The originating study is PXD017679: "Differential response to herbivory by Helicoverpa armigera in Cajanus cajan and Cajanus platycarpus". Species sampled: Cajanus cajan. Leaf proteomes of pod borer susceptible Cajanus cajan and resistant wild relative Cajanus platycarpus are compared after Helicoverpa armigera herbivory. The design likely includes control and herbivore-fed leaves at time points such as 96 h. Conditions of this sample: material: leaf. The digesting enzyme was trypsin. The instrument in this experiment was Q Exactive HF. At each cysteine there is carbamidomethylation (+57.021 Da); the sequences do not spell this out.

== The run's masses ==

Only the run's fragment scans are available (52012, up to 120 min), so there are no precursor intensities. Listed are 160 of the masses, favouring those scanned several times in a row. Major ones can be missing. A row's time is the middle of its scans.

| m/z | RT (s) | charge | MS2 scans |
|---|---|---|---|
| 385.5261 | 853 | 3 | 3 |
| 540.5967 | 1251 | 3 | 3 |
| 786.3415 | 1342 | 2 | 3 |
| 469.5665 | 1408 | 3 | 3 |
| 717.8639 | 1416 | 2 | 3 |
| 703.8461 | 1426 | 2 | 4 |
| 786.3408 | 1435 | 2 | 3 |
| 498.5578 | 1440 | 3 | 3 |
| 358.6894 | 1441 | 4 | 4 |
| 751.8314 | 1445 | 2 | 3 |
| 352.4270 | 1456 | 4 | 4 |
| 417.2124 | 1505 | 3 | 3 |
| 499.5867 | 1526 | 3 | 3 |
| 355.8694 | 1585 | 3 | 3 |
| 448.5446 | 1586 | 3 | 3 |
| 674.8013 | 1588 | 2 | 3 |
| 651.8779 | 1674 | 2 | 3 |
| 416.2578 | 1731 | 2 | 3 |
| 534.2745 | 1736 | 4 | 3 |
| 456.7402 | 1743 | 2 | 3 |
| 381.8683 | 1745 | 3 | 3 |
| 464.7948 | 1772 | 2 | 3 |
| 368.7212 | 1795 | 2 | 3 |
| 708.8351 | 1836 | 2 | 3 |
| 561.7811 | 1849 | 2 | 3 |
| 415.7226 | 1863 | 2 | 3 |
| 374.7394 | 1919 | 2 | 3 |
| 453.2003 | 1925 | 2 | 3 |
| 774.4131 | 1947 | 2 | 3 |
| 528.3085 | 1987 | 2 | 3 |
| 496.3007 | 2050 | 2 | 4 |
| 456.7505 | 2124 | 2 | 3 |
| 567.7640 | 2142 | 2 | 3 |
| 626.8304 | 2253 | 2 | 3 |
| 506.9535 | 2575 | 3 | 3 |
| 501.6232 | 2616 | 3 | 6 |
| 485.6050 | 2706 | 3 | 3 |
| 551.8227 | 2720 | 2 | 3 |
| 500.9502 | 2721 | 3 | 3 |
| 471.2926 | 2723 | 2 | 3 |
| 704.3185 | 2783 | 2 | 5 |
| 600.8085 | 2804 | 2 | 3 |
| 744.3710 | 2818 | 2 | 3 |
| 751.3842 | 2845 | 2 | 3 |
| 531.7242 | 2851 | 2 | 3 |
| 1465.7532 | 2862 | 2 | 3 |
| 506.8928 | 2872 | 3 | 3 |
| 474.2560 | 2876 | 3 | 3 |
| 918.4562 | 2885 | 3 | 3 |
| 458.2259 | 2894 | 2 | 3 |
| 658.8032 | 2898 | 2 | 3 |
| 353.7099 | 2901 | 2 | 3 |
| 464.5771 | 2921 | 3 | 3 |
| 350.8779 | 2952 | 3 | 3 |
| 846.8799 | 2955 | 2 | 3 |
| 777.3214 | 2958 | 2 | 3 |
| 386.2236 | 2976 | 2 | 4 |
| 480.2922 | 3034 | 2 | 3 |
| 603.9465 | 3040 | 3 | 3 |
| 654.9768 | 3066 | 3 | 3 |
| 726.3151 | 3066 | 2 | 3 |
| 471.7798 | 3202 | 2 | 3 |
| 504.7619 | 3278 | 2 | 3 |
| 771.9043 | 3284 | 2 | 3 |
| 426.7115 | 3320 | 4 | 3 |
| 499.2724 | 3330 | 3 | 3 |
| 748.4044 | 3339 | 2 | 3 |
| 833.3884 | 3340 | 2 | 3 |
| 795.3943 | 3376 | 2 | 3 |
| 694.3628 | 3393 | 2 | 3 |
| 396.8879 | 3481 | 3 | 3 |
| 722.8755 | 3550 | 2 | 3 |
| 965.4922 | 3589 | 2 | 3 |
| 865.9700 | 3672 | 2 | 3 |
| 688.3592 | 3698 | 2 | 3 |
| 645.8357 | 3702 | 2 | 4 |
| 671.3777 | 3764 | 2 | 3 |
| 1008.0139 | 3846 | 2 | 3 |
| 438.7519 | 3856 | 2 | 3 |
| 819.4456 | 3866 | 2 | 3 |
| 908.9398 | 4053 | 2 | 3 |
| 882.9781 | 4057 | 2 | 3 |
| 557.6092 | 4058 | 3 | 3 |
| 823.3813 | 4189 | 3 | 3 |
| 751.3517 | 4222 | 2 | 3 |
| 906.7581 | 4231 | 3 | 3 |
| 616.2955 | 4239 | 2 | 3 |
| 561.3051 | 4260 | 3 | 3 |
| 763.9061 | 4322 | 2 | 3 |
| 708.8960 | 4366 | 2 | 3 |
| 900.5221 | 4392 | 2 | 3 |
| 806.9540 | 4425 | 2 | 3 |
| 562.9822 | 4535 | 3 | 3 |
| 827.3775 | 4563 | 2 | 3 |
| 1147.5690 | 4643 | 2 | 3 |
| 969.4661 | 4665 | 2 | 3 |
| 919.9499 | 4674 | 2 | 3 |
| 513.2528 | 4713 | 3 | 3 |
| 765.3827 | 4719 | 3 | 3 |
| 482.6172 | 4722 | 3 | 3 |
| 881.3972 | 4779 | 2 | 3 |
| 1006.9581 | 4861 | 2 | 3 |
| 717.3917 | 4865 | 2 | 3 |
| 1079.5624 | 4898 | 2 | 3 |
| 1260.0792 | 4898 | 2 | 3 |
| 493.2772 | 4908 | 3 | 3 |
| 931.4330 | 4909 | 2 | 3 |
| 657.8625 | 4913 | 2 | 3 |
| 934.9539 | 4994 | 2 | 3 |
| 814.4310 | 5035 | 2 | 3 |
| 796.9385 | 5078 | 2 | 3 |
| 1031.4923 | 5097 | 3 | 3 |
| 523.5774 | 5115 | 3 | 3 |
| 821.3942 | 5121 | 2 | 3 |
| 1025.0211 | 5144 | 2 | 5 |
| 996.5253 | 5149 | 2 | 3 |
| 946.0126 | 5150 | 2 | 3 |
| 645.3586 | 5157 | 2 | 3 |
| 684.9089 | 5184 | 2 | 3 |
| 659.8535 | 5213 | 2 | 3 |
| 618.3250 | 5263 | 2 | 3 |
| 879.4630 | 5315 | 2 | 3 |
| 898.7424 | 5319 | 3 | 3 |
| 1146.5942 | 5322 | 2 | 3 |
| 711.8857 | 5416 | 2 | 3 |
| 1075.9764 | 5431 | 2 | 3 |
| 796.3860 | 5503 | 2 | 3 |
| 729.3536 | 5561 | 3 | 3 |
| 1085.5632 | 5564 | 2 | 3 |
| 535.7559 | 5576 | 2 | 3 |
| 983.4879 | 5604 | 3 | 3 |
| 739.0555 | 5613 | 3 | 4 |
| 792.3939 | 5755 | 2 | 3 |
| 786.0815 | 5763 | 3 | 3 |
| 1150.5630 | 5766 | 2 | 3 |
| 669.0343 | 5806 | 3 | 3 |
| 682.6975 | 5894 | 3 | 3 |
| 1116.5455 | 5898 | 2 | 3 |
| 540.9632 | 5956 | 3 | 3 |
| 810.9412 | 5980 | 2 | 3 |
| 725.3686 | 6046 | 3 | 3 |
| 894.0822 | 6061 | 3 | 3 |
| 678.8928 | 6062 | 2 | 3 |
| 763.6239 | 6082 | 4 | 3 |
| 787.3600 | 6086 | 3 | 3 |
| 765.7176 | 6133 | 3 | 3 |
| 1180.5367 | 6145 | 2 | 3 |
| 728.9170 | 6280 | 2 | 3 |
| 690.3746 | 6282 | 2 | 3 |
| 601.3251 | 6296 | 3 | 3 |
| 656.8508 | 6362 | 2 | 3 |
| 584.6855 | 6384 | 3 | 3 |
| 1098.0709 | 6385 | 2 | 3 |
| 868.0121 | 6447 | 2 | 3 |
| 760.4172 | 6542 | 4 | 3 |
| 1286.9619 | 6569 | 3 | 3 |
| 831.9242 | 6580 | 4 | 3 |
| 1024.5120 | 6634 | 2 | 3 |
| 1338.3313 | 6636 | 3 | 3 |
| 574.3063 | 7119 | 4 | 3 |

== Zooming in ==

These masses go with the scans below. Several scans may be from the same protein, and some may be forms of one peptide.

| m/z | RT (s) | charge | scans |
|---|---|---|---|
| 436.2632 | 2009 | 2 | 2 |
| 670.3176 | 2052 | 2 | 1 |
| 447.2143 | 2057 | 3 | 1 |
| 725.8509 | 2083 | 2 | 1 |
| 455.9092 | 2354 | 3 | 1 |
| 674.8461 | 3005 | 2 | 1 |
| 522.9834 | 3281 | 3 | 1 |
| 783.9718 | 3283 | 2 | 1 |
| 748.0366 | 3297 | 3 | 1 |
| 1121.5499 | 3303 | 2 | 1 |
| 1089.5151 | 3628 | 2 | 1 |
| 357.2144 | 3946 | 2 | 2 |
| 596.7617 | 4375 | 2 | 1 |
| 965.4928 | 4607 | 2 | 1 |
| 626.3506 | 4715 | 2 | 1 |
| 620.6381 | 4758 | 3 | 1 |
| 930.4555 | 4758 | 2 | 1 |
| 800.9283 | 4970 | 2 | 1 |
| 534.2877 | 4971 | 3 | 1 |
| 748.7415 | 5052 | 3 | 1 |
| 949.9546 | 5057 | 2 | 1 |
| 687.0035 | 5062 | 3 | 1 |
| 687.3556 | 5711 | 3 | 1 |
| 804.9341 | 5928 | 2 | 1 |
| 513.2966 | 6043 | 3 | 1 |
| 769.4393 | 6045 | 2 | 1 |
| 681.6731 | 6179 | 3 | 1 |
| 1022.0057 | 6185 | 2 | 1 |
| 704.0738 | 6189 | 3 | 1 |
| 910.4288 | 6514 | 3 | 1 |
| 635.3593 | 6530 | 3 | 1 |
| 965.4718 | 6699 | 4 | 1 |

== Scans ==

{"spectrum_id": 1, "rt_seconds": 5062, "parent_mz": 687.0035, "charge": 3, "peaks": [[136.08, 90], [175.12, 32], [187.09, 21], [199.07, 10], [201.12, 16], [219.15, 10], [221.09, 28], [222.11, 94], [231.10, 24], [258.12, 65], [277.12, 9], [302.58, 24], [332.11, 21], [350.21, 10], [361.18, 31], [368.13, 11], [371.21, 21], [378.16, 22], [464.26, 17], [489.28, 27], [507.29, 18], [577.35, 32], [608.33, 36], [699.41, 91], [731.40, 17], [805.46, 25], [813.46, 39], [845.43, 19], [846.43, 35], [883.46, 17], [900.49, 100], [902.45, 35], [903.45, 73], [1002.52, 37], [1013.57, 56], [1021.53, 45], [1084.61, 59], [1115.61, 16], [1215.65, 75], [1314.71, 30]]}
Assignment: YGM(+15.99)TEFVMALSNPLKGER, probability 99%
Ions assigned: imm. Y 136.08, y1 175.12, int. LS 201.12, b2 221.09, int. TE 231.10, int. EF 277.12, y6++ 350.21, y3 361.18, b3 368.13, int. TEF 378.16, y4 489.28, y9++ 507.29, y11++ 608.33, y6 699.41, y13++ 731.40, y7 813.46, y8-NH3 883.46, y8 900.49, y9 1013.57, y10 1084.61, y11 1215.65, y12 1314.71

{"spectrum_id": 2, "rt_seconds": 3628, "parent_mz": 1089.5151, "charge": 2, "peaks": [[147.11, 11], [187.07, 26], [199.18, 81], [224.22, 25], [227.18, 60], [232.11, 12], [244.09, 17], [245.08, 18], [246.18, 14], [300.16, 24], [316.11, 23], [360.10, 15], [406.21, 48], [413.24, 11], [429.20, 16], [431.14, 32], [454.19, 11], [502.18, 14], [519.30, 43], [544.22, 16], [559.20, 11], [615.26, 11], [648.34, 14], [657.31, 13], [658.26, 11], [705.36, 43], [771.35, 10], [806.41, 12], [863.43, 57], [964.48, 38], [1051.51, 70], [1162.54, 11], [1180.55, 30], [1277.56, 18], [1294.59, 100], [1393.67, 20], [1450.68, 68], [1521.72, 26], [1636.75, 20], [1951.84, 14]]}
Assignment: IIADEDAGVNESTGTGELCVK, probability 99%
Ions assigned: y1 147.11, int. AD 187.07, a2 199.18, b2 227.18, int. NE 244.09, int. DE 245.08, y2 246.18, int. IAD 300.16, int. ADE 316.11, int. DED 360.10, y3 406.21, b4 413.24, int. IADE 429.20, int. ADED 431.14, y4 519.30, y5 648.34, b6 657.31, y6 705.36, y7 806.41, y8 863.43, y9 964.48, y10 1051.51, y11-H2O 1162.54, y11 1180.55, y12-NH3 1277.56, y12 1294.59, y13 1393.67, y14 1450.68, y15 1521.72, y16 1636.75, y19 1951.84

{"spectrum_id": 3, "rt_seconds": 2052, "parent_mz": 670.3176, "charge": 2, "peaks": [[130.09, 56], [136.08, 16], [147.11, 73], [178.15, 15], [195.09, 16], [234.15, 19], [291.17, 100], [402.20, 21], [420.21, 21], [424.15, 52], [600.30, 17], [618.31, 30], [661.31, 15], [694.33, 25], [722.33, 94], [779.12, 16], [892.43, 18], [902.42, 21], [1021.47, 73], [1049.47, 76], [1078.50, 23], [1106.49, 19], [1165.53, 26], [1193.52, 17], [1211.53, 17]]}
Assignment: WRESYPTEGSK, probability 98%
Ions assigned: y1-NH3 130.09, imm. Y 136.08, y1 147.11, y2 234.15, y3 291.17, y4-H2O 402.20, y4 420.21, y6-H2O 600.30, y6 618.31, precursor-H2O++ 661.31, a5 694.33, b5 722.33, b7-H2O 902.42, a8 1021.47, b8 1049.47, a9 1078.50, b9 1106.49, a10 1165.53, b10 1193.52

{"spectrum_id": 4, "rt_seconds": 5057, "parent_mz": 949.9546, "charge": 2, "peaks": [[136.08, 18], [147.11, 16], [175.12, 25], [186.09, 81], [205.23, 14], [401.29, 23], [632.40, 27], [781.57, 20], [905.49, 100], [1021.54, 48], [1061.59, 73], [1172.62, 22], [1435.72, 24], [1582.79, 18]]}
Assignment: GQMFDMQGVGSEGTTLLK, probability 90%
Ions assigned: y1 147.11, b2 186.09, y6 632.40, y9 905.49, y11 1061.59, y12-NH3 1172.62, y14 1435.72, y15 1582.79

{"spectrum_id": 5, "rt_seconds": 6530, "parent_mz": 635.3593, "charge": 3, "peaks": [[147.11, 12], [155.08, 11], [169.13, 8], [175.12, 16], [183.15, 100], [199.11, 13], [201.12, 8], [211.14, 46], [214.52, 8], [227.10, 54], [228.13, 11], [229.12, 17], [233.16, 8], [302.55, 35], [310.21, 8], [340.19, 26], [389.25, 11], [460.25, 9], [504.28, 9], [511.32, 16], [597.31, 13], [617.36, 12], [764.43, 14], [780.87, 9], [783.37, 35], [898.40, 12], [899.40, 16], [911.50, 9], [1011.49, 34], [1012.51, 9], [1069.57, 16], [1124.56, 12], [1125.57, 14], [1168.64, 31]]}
Assignment: AAGPVQVIVGTFFIDNKK, probability 90%
Ions assigned: y1 147.11, y3 389.25, y4 504.28, y5 617.36, y6 764.43, y7 911.50, y9 1069.57, y10 1168.64

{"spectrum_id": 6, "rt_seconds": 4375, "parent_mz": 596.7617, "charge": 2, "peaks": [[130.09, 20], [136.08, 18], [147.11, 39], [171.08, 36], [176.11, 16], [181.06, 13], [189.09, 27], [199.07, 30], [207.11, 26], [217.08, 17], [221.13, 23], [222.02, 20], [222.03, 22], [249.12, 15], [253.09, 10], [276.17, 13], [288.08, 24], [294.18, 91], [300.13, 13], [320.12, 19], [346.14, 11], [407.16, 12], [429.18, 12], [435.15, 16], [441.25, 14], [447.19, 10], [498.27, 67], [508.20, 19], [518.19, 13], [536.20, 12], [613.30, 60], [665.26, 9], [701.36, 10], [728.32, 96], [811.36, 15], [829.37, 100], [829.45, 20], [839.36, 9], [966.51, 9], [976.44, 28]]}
Assignment: ESFTDDGFFK, probability 99%
Ions assigned: y1-NH3 130.09, y1 147.11, a2 189.09, b2-H2O 199.07, b2 217.08, int. FT-CO 221.13, int. FT 249.12, y2-H2O 276.17, int. DDG 288.08, y2 294.18, int. DGF 320.12, b3-H2O 346.14, int. DDGF 435.15, y3 441.25, b4-H2O 447.19, y4 498.27, y5 613.30, y6 728.32, y7-H2O 811.36, y7 829.37, y8 976.44

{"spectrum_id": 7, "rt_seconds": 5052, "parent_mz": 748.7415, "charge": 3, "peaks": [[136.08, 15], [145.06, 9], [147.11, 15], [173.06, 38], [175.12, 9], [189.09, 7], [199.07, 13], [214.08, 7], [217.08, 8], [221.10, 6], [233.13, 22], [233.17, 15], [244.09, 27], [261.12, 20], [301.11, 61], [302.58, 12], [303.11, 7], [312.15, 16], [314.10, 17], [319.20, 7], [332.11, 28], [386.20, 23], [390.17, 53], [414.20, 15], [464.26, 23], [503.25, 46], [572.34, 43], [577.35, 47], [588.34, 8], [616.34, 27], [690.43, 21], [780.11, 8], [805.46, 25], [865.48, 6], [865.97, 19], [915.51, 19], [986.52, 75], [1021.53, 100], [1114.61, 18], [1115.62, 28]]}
Assignment: unidentified

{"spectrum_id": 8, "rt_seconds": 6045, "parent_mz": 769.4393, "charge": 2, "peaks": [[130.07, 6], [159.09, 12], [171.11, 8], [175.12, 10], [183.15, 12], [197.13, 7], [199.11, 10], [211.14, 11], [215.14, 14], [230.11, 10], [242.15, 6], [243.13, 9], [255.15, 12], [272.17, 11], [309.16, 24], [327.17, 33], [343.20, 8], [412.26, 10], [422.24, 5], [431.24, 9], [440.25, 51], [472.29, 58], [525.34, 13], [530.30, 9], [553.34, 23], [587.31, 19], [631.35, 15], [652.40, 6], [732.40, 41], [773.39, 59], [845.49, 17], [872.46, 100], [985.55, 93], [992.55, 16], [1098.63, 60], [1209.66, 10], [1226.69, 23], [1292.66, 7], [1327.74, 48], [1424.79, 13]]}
Assignment: IPTQLIVWDSLPR, probability 99%
Ions assigned: imm. W 159.09, int. PT-CO 171.11, y1 175.12, a2 183.15, int. PT 199.11, b2 211.14, int. TQ 230.11, int. QL 242.15, y2-NH3 255.15, y2 272.17, int. PTQ-H2O 309.16, int. PTQ 327.17, int. TQL 343.20, a4 412.26, b4-H2O 422.24, b4 440.25, y4 472.29, a5 525.34, b5 553.34, y5 587.31, int. PTQLIV 652.40, y6 773.39, y7 872.46, y8 985.55, y9 1098.63, y10-NH3 1209.66, y10 1226.69, y11 1327.74, y12 1424.79

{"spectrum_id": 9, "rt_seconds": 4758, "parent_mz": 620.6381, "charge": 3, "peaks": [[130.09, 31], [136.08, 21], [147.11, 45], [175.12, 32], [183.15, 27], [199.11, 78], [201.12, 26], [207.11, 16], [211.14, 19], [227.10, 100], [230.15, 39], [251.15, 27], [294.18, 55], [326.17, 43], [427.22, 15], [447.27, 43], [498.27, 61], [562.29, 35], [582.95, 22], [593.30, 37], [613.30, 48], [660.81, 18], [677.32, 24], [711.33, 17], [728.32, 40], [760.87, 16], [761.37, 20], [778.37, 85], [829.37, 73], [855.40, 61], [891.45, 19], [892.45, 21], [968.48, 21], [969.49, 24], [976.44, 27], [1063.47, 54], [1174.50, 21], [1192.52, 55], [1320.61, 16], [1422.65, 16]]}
Compared with scan 6, the neutral mass is about 667.38 Da heavier. Shared peaks include that scan's y1, y2, y4, y5, y6, y7 and y8.
Assignment: LPEVTKESFTDDGFFK, probability 99%
Ions assigned: y1-NH3 130.09, y1 147.11, a2 183.15, int. PE-CO 199.11, int. VT 201.12, b2 211.14, int. PE 227.10, int. TK 230.15, y2 294.18, int. PEV 326.17, int. PEVT 427.22, y4 498.27, y15+++ 582.95, y5 613.30, y11++ 660.81, y12++ 711.33, y6 728.32, y13++ 760.87, y13++ isotope 761.37, y7 829.37, y8 976.44, y9 1063.47, y10-H2O 1174.50, y10 1192.52, y11 1320.61

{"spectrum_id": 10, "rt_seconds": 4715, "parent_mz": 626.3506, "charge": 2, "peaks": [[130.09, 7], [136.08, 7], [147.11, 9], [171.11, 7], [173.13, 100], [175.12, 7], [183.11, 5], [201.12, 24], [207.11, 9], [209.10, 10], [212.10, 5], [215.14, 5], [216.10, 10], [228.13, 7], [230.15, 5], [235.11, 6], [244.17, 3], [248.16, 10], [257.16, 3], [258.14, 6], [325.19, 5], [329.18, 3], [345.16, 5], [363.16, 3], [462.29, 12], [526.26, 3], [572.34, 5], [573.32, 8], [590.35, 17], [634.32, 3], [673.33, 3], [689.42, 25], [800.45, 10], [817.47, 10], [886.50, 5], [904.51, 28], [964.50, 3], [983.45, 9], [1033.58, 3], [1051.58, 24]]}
Assignment: SIFSQVQTLTK, probability 99%
Ions assigned: y1-NH3 130.09, y1 147.11, a2 173.13, b2-H2O 183.11, b2 201.12, int. FS-CO 207.11, int. TL 215.14, int. SQ 216.10, int. QV 228.13, y2-H2O 230.15, int. FS 235.11, y2 248.16, int. VQT 329.18, int. FSQ-H2O 345.16, int. FSQ 363.16, y4 462.29, y5-H2O 572.34, y5-NH3 573.32, y5 590.35, y6 689.42, y7-NH3 800.45, y7 817.47, y8-H2O 886.50, y8 904.51, y9 1051.58

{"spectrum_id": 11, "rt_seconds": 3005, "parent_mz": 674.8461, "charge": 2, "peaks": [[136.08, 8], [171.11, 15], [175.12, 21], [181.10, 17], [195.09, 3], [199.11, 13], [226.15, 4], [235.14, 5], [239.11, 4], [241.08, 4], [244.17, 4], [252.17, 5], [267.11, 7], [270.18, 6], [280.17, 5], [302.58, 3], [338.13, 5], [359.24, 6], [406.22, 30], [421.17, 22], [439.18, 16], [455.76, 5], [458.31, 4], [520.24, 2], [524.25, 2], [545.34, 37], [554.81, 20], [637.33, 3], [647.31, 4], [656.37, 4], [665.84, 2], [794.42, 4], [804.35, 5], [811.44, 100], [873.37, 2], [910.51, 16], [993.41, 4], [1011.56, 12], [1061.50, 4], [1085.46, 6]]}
Assignment: (-17.03)-QEPTVHESVAIR, probability 99%
Ions assigned: int. VA 171.11, y1 175.12, int. PT-H2O 181.10, int. PT 199.11, int. HE-CO 239.11, b2 241.08, int. HE 267.11, b3 338.13, y3 359.24, y7++ 406.22, b4-H2O 421.17, b4 439.18, y8++ 455.76, y4 458.31, b5-H2O 520.24, y5 545.34, y10++ 554.81, y6-H2O 656.37, precursor-H2O++ 665.84, y7-NH3 794.42, b7 804.35, y7 811.44, b8-H2O 873.37, y8 910.51, y9 1011.56, b10 1061.50

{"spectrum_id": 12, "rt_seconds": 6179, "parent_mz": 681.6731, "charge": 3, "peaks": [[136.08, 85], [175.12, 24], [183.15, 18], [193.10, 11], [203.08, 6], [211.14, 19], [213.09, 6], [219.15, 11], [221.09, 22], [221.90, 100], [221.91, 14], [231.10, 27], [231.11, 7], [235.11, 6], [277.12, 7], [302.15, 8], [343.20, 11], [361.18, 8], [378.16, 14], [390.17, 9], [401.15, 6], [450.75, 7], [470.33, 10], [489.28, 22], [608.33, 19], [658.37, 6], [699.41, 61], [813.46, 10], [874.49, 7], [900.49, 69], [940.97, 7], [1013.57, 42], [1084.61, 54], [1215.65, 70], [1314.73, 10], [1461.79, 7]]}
Against scan 1, the neutral mass is about 15.99 Da lighter. The peaks in common include that scan's y6, y7, y8, y9, y10, y11, y11++ and y12.
Assignment: YGMTEFVMALSNPLKGER, probability 99%
Ions assigned: imm. Y 136.08, y1 175.12, int. PL-CO 183.15, a2 193.10, int. MA 203.08, int. PL 211.14, int. TE-H2O 213.09, b2 221.09, int. TE 231.10, int. VM 231.11, int. EF 277.12, int. VMA 302.15, y3 361.18, int. TEF 378.16, y8++ 450.75, y4 489.28, y11++ 608.33, y6 699.41, y7 813.46, y8 900.49, y9 1013.57, y10 1084.61, y11 1215.65, y12 1314.73, y13 1461.79

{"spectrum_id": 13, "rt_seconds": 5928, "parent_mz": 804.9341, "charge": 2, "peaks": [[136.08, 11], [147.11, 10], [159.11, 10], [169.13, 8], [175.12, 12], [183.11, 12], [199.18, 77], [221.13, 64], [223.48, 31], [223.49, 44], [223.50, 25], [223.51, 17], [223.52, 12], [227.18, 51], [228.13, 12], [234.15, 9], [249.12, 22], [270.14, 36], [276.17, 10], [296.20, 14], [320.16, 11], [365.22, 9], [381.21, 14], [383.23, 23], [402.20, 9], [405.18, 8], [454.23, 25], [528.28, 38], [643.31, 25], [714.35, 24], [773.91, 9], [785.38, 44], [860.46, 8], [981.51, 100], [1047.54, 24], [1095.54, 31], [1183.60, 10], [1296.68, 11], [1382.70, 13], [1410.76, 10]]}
Assignment: LISSLNPVAADFFSK, probability 99%
Ions assigned: y1 147.11, a2 199.18, b2 227.18, int. LN 228.13, y2 234.15, b3-H2O 296.20, y3 381.21, b4-H2O 383.23, int. SSLN 402.20, int. AADF 405.18, int. PVAAD 454.23, y4 528.28, y5 643.31, y6 714.35, y7 785.38, y9 981.51, y10 1095.54, y13 1382.70

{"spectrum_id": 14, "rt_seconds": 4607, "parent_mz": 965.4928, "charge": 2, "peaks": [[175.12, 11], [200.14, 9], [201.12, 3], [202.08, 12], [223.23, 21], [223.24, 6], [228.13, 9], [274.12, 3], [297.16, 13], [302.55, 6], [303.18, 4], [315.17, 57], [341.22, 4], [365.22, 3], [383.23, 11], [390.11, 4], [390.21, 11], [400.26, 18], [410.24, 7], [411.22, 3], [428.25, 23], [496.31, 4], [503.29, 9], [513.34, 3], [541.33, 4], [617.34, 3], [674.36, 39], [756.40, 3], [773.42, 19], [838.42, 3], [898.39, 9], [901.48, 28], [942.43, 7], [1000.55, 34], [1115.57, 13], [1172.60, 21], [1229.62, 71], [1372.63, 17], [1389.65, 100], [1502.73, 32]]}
Assignment: ISNLLCGGDVQVGNLSGAR, probability 99%
Ions assigned: y1 175.12, int. NL-CO 200.14, b2 201.12, int. SN 202.08, int. NL 228.13, int. LC 274.12, b3-H2O 297.16, y3 303.18, b3 315.17, int. NLL 341.22, int. CGGD 390.11, y4 390.21, a4 400.26, b4-H2O 410.24, b4-NH3 411.22, b4 428.25, y5 503.29, a5 513.34, b5 541.33, y6 617.34, y7 674.36, y8-NH3 756.40, y8 773.42, y9 901.48, y10 1000.55, y11 1115.57, y12 1172.60, y13 1229.62, y14-NH3 1372.63, y14 1389.65, y15 1502.73

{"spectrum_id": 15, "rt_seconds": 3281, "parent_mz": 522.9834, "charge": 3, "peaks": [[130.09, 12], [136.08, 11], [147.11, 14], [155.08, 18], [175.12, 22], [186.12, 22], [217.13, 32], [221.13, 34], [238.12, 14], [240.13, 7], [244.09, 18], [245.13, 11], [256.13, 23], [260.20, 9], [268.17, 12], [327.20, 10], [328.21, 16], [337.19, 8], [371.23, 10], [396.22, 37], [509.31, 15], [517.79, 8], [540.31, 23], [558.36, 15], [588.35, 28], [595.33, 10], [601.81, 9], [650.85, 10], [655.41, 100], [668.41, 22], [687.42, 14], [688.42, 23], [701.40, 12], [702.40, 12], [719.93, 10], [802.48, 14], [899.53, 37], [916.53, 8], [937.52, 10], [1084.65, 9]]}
Assignment: KPGTVGKPFPGIQIK, probability 99%
Ions assigned: y1-NH3 130.09, y1 147.11, int. PG 155.08, int. GK 186.12, int. PF-CO 217.13, int. PGT-H2O 238.12, int. PF 245.13, int. PGT 256.13, y2 260.20, int. PGI 268.17, y6++ 328.21, y3-NH3 371.23, int. PGIQ 396.22, int. PGIQI 509.31, b6 540.31, y5 558.36, y6 655.41, b7 668.41, y14++ 719.93, y7 802.48, y8 899.53, y10 1084.65

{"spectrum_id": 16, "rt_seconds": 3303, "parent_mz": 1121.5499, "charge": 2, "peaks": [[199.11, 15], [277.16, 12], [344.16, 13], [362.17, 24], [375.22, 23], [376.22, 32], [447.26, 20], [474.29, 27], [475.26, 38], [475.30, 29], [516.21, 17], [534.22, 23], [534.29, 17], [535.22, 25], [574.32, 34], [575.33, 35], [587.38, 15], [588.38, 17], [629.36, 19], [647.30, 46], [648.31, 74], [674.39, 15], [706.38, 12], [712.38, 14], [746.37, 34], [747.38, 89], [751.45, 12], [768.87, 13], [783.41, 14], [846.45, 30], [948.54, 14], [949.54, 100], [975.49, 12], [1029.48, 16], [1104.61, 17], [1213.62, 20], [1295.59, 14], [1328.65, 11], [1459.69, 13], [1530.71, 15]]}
Assignment: none found

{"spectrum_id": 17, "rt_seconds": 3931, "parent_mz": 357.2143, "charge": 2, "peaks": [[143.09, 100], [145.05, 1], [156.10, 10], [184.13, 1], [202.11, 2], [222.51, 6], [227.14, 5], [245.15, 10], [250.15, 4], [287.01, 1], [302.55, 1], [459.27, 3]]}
Assignment: none found

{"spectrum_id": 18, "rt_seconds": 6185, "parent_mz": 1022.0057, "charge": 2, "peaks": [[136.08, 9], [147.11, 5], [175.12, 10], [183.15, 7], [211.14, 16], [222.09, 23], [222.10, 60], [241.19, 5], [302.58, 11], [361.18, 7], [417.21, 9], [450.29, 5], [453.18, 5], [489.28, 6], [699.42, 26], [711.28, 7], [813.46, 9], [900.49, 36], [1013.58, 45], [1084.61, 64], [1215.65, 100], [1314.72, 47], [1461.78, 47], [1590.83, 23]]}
The same neutral mass as scan 12, at another charge and at about the same time. Recurring here: scan 12's y6, y7, y8, y9, y10, y11, y12 and y13.
Assignment: YGMTEFVMALSNPLKGER, probability 99%
Ions assigned: imm. Y 136.08, y1 175.12, int. PL-CO 183.15, int. PL 211.14, y3 361.18, b4 453.18, y4 489.28, y6 699.42, b6-H2O 711.28, y7 813.46, y8 900.49, y9 1013.58, y10 1084.61, y11 1215.65, y12 1314.72, y13 1461.78, y14 1590.83

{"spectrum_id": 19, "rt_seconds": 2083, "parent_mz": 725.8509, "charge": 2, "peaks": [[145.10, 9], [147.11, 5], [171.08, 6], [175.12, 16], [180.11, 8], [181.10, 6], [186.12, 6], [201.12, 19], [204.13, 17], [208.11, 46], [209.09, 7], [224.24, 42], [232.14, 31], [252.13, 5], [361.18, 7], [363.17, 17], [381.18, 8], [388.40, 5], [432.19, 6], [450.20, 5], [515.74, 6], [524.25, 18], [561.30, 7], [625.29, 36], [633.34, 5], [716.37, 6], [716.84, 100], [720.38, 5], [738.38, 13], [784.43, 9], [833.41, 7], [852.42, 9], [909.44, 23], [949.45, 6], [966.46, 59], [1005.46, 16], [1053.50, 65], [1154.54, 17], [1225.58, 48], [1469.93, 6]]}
Assignment: QPATSGGNITYEGR, probability 99%
Ions assigned: y1 175.12, b2-H2O 208.11, b2-NH3 209.09, y2 232.14, y3 361.18, b4-NH3 381.18, y4 524.25, y5 625.29, precursor-H2O++ 716.84, y6 738.38, y7 852.42, y8 909.44, y9 966.46, y10 1053.50, y11 1154.54, y12 1225.58

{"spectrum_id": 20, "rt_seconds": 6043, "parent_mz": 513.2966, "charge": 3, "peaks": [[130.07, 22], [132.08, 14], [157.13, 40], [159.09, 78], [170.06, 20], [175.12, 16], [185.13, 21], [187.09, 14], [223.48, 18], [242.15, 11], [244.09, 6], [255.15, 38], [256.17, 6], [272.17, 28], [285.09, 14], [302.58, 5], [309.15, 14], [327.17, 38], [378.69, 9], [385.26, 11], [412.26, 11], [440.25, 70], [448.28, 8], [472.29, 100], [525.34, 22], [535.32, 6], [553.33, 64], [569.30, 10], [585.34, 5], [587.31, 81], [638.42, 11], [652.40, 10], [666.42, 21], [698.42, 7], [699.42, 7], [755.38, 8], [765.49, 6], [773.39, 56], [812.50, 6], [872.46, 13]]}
The same neutral mass as scan 8, at another charge and at about the same time. Shared peaks include scan 8's b4, b5, y1, y2, y4, y5, y6 and y7.
Assignment: IPTQLIVWDSLPR, probability 99%
Ions assigned: imm. W 159.09, y1 175.12, int. QL 242.15, y2-NH3 255.15, y2 272.17, int. PTQ-H2O 309.15, int. PTQ 327.17, y6-NH3++ 378.69, y3 385.26, a4 412.26, b4 440.25, y4 472.29, a5 525.34, b5-H2O 535.32, b5 553.33, y5-H2O 569.30, y5 587.31, a6 638.42, int. PTQLIV 652.40, b6 666.42, y6-H2O 755.38, b7 765.49, y6 773.39, y7 872.46
Likely co-fragmented peptide: ALALGADLILHSLTK, charge 3, m/z 512.64; its peaks: b2 185.13, b3 256.17, y4 448.28, y5 585.34, y6 698.42

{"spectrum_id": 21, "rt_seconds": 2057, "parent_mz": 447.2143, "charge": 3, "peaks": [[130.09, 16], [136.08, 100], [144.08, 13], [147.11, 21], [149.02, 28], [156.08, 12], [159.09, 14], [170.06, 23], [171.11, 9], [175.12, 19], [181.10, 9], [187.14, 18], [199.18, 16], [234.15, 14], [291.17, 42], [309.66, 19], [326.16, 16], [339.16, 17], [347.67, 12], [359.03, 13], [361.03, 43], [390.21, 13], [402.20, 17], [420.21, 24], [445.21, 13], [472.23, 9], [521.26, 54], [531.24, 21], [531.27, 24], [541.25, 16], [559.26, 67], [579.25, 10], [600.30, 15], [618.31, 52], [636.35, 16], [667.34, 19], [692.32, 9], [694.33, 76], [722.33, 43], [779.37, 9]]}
The same neutral mass as scan 3, at another charge and at about the same time. Shared peaks include scan 3's b5, y1, y2, y3, y4 and y6.
Assignment: WRESYPTEGSK, probability 99%
Ions assigned: y1-NH3 130.09, imm. Y 136.08, y1 147.11, imm. W 159.09, y2 234.15, y3 291.17, y6++ 309.66, b2-NH3 326.16, y4-H2O 402.20, y4 420.21, b3 472.23, y5 521.26, a4 531.27, b4-H2O 541.25, b4 559.26, y6-H2O 600.30, y6 618.31, a5 694.33, b5 722.33

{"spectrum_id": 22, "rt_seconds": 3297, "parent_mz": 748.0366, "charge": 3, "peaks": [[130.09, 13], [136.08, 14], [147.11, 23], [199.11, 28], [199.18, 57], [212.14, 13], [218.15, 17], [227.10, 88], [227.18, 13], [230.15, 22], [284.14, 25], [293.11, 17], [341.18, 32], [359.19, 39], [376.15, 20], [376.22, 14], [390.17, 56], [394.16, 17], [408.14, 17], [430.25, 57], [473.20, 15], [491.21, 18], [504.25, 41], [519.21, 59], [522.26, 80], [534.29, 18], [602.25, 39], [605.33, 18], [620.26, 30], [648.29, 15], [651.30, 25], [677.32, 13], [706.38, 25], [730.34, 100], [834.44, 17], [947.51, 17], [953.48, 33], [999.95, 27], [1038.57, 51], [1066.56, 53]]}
Assignment: unassigned

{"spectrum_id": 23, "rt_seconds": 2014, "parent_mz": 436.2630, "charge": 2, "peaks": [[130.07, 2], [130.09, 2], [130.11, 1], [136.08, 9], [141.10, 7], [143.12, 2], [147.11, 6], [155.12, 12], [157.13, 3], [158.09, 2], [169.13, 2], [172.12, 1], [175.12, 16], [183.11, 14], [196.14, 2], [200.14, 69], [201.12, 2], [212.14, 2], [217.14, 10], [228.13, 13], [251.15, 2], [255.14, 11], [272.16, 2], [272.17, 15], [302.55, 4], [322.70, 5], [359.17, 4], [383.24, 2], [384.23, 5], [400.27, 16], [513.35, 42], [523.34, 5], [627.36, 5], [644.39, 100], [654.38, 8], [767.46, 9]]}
Assignment: NIMKLPR, probability 30% / NIMLKPR, probability 15%
These differ by one swap of neighbours.
Ions assigned under the best match: y1-NH3 158.09, y1 175.12, a2 200.14, b2 228.13, y2-NH3 255.14, y2 272.17, y5++ 322.70, b3 359.17, y4 513.35, y5-NH3 627.36, y5 644.39

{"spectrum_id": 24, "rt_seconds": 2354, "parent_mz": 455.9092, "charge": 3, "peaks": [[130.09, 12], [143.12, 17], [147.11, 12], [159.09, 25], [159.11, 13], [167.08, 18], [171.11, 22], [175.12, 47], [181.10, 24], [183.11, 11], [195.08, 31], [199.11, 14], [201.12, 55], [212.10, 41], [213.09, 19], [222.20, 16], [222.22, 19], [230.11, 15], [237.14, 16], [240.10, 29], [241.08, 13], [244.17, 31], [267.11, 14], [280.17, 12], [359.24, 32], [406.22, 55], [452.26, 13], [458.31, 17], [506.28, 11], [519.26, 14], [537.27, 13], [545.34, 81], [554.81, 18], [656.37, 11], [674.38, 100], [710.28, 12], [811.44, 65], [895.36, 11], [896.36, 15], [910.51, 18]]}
Against scan 11, this peptide measures about 17.03 Da heavier. Shared peaks include that scan's y1, y3, y4, y5, y7, y7++, y8 and y10++.
Assignment: QEPTVHESVAIR, probability 99%
Ions assigned: int. VA-CO 143.12, int. VA 171.11, y1 175.12, int. PT-H2O 181.10, int. TV-H2O 183.11, int. PT 199.11, int. TV 201.12, a2 230.11, int. VH 237.14, b2-H2O 240.10, b2-NH3 241.08, int. HE 267.11, y3 359.24, y7++ 406.22, y4 458.31, y9++ 506.28, b5-H2O 537.27, y5 545.34, y10++ 554.81, y6-H2O 656.37, y6 674.38, y7 811.44, y8 910.51

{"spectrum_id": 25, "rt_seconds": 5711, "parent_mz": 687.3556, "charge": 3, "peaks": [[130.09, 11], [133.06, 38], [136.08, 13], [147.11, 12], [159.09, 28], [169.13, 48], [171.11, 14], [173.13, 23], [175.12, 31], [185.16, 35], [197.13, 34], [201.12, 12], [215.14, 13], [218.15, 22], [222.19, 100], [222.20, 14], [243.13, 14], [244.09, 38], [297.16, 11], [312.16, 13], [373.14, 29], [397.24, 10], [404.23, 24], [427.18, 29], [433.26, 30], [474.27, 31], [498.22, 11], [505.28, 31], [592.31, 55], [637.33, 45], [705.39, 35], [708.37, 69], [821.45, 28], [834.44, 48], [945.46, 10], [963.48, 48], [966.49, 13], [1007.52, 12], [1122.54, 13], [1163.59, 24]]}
Assignment: DQESKPVLSLEELSTWAK, probability 99%
Ions assigned: y1-NH3 130.09, y1 147.11, imm. W 159.09, y2-NH3 201.12, y2 218.15, b2 244.09, b3 373.14, int. PVLS 397.24, y3 404.23, y4 505.28, y5 592.31, y6 705.39, y7 834.44, y8-H2O 945.46, y8 963.48, b9-H2O 966.49, y10 1163.59

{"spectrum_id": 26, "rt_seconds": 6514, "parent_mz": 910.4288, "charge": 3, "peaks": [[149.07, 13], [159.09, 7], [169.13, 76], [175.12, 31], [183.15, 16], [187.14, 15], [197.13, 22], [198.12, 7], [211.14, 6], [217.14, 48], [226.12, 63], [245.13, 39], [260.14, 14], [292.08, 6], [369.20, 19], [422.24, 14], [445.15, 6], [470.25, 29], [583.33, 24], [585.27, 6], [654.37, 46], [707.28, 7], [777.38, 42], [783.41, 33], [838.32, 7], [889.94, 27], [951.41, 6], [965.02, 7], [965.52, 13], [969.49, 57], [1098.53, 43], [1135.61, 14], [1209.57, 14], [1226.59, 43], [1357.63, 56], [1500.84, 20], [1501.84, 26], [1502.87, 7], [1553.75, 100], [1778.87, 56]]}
Assignment: LMMCGSSALPQPVMQEWEAITGHR, probability 99%
Ions assigned: imm. W 159.09, int. PV-CO 169.13, y1 175.12, int. LP-CO 183.15, int. PV 197.13, int. PQ-CO 198.12, int. LP 211.14, a2 217.14, int. PQ 226.12, b2 245.13, int. MC 292.08, y3 369.20, int. PQPV 422.24, y4 470.25, y5 583.33, int. PVMQE 585.27, y6 654.37, y13++ 777.38, y7 783.41, b8 838.32, y15++ 889.94, b9 951.41, y8 969.49, y9 1098.53, y10-NH3 1209.57, y10 1226.59, y11 1357.63, y13 1553.75, y15 1778.87

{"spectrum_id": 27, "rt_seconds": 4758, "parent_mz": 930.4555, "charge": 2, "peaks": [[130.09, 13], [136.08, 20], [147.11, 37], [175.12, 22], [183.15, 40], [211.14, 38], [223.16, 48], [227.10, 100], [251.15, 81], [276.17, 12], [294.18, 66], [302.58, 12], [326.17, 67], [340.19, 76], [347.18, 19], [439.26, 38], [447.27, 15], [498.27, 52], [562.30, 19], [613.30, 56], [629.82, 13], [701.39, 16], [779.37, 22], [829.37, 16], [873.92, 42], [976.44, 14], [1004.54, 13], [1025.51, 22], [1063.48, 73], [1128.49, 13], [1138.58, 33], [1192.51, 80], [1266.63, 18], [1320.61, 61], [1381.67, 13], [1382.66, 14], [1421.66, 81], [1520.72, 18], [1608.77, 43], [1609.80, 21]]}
Same neutral mass as scan 9, at another charge and at about the same time. Shared peaks include scan 9's y2, y4, y5, y7, y8, y9, y10 and y11.
Assignment: LPEVTKESFTDDGFFK, probability 99%
Ions assigned: y1-NH3 130.09, y1 147.11, a2 183.15, b2 211.14, int. PE 227.10, y2-H2O 276.17, y2 294.18, int. PEV 326.17, b3 340.19, b4 439.26, y4 498.27, y5 613.30, y7 829.37, y15++ 873.92, y8 976.44, y9 1063.48, y10 1192.51, y11 1320.61, y12 1421.66, y13 1520.72

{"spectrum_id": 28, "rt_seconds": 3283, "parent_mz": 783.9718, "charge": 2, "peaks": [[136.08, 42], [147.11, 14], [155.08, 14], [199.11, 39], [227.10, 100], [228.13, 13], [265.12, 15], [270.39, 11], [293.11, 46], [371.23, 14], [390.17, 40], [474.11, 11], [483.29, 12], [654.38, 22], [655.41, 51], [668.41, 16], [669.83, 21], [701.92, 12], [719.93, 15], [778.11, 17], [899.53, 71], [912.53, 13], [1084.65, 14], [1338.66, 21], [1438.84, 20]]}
Same neutral mass as scan 15, at another charge and at about the same time. Recurring here: scan 15's b7, y1, y6, y8, y10 and y14++.
Assignment: KPGTVGKPFPGIQIK, probability 90%
Ions assigned: y1 147.11, int. PG 155.08, y3-NH3 371.23, b5 483.29, b13++ 654.38, y6 655.41, b7 668.41, b14-H2O++ 701.92, y14++ 719.93, y8 899.53, b9 912.53, y10 1084.65, y14 1438.84

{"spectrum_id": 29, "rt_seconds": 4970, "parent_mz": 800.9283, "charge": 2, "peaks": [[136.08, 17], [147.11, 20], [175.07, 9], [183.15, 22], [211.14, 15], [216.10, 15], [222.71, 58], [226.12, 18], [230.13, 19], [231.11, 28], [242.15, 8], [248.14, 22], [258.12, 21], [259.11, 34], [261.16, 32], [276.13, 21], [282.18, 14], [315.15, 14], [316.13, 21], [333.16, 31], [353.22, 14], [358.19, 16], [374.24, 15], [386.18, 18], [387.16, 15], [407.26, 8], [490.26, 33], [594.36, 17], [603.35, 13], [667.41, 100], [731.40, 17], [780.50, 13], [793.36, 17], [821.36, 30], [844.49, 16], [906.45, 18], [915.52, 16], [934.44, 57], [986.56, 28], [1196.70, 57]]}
Assignment: SSSQFFHLPPVLNK, probability 90%
Ions assigned: y1 147.11, b2 175.07, y2 261.16, y3 374.24, int. LPPV 407.26, y6 667.41, y7 780.50, a7 793.36, b7 821.36, a8 906.45, b8 934.44

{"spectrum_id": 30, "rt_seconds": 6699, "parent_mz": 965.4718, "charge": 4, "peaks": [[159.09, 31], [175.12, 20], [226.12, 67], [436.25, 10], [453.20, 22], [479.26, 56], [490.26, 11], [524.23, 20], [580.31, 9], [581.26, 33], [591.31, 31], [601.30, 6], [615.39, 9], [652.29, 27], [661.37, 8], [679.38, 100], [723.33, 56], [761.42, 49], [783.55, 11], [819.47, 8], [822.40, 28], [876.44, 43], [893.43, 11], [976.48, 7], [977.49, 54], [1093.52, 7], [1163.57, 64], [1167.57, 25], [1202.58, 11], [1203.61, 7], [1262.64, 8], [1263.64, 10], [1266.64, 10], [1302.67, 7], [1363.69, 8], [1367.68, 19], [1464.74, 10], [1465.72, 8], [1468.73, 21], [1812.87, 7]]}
Assignment: unidentified

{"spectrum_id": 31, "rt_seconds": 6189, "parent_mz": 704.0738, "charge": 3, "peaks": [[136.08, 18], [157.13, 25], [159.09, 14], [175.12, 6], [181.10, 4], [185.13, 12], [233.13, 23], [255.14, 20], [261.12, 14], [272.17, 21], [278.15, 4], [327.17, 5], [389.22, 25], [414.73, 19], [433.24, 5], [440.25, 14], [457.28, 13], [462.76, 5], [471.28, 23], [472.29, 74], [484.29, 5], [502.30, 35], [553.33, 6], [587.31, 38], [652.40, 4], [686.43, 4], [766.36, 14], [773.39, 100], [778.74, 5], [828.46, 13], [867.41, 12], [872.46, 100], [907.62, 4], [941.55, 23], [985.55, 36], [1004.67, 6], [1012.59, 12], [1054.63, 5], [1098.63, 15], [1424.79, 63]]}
Compared with scan 20, the neutral mass is about 572.33 Da heavier. Recurring here: scan 20's y1, y2, y4, y5, y6 and y7. Moved by the same mass: scan 20's b4 to 1012.59 (b9 here).
Assignment: IAPYKIPTQLIVWDSLPR, probability 99%
Ions assigned: imm. Y 136.08, a2 157.13, imm. W 159.09, y1 175.12, b2 185.13, int. PY-CO 233.13, y2-NH3 255.14, int. PY 261.12, y2 272.17, int. PTQ 327.17, int. PYK 389.22, int. IPTQ 440.25, y4 472.29, int. PYKI 502.30, int. PTQLI 553.33, y5 587.31, int. PTQLIV 652.40, b6 686.43, y6 773.39, y7 872.46, y8 985.55, b9 1012.59, y9 1098.63, y12 1424.79

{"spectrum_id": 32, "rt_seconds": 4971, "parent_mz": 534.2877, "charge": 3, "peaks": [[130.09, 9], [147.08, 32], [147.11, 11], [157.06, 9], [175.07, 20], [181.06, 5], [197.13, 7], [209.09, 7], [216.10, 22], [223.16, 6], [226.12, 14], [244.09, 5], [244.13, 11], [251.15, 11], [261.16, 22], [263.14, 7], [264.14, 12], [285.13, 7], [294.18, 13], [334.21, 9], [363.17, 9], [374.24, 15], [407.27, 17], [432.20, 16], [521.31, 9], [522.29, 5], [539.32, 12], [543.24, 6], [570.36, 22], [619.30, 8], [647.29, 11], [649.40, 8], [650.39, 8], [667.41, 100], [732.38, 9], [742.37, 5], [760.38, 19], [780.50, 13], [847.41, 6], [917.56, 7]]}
Same neutral mass as scan 29, at another charge and at about the same time. Recurring here: scan 29's b2, y1, y2, y3, y6 and y7.
Assignment: SSSQFFHLPPVLNK, probability 99%
Ions assigned: y1-NH3 130.09, a2 147.08, y1 147.11, b2-H2O 157.06, b2 175.07, int. PV 197.13, int. SQ 216.10, int. HL-CO 223.16, b3-H2O 244.09, y2-NH3 244.13, int. HL 251.15, y2 261.16, int. FH 285.13, int. PPV 294.18, y6++ 334.21, int. SQF 363.17, y3 374.24, int. LPPV 407.27, int. FFH 432.20, int. PPVLN 521.31, y5 570.36, y6-NH3 650.39, y6 667.41, y7 780.50, y8 917.56

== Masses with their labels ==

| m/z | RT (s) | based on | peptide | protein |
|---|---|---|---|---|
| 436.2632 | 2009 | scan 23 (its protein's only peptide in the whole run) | NIMKLPR (only a guess) | UDP-glucuronate 4-epimerase (A0A151UC46), if the peptide is right (rests on one peptide) |
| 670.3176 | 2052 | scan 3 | WRESYPTEGSK | Malonate--CoA ligase (A0A151SHA8) |
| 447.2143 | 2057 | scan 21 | WRESYPTEGSK | Malonate--CoA ligase (A0A151SHA8) |
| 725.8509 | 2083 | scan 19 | QPATSGGNITYEGR | AT-hook motif nuclear-localized protein (A0A151TXP1) |
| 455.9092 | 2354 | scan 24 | QEPTVHESVAIR | Malonate--CoA ligase (A0A151SHA8) |
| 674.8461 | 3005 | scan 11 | (-17.03)-QEPTVHESVAIR | Malonate--CoA ligase (A0A151SHA8) |
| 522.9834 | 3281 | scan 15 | KPGTVGKPFPGIQIK | Malonate--CoA ligase (A0A151SHA8) |
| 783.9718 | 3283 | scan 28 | KPGTVGKPFPGIQIK | Malonate--CoA ligase (A0A151SHA8) |
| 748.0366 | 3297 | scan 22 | unassigned | - |
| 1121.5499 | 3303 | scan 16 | unassigned | - |
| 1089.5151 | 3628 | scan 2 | IIADEDAGVNESTGTGELCVK | Malonate--CoA ligase (A0A151SHA8) |
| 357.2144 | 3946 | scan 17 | unassigned | - |
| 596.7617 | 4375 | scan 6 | ESFTDDGFFK | Malonate--CoA ligase (A0A151SHA8) |
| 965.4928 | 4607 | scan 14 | ISNLLCGGDVQVGNLSGAR | Malonate--CoA ligase (A0A151SHA8) |
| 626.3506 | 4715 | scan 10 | SIFSQVQTLTK | Malonate--CoA ligase (A0A151SHA8) |
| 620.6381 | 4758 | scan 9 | LPEVTKESFTDDGFFK | Malonate--CoA ligase (A0A151SHA8) |
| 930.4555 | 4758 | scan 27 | LPEVTKESFTDDGFFK | Malonate--CoA ligase (A0A151SHA8) |
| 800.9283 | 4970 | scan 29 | SSSQFFHLPPVLNK | Malonate--CoA ligase (A0A151SHA8) |
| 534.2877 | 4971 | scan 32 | SSSQFFHLPPVLNK | Malonate--CoA ligase (A0A151SHA8) |
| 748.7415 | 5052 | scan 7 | unassigned | - |
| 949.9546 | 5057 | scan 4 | GQMFDMQGVGSEGTTLLK | GTP-binding protein TypA/BipA isogeny (A0A151T8B6) |
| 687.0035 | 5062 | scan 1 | YGM(+15.99)TEFVMALSNPLKGER | Malonate--CoA ligase (A0A151SHA8) |
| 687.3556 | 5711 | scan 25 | DQESKPVLSLEELSTWAK | Malonate--CoA ligase (A0A151SHA8) |
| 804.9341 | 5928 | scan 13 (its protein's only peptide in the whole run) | LISSLNPVAADFFSK | Protein YIP (A0A151RD94) (rests on one peptide) |
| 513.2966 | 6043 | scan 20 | IPTQLIVWDSLPR | Malonate--CoA ligase (A0A151SHA8) |
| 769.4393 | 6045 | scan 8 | IPTQLIVWDSLPR | Malonate--CoA ligase (A0A151SHA8) |
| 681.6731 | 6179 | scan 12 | YGMTEFVMALSNPLKGER | Malonate--CoA ligase (A0A151SHA8) |
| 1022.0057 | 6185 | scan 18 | YGMTEFVMALSNPLKGER | Malonate--CoA ligase (A0A151SHA8) |
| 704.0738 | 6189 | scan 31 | IAPYKIPTQLIVWDSLPR | Malonate--CoA ligase (A0A151SHA8) |
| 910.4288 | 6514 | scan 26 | LMMCGSSALPQPVMQEWEAITGHR | Malonate--CoA ligase (A0A151SHA8) |
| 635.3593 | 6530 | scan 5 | AAGPVQVIVGTFFIDNKK | AT-hook motif nuclear-localized protein (A0A151TXP1) |
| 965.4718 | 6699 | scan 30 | unassigned | - |

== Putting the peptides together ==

- Scans 1, 2, 3, 6, 8, 9, 10, 11, 12, 14, 15, 18, 20, 21, 24, 25, 26, 27, 28, 29, 31 and 32: 14 peptides of Malonate--CoA ligase (KK1_000358, A0A151SHA8). These scans cover residues 76-87, 105-123, 189-202, 256-266, 319-329, 371-394, 399-452, 463-478, 562-579 and 582-599 of its 615 residues.
- Scans 5 and 19: 2 peptides of AT-hook motif nuclear-localized protein (KK1_011120, A0A151TXP1). These scans cover residues 125-138 and 182-199 of its 304 residues.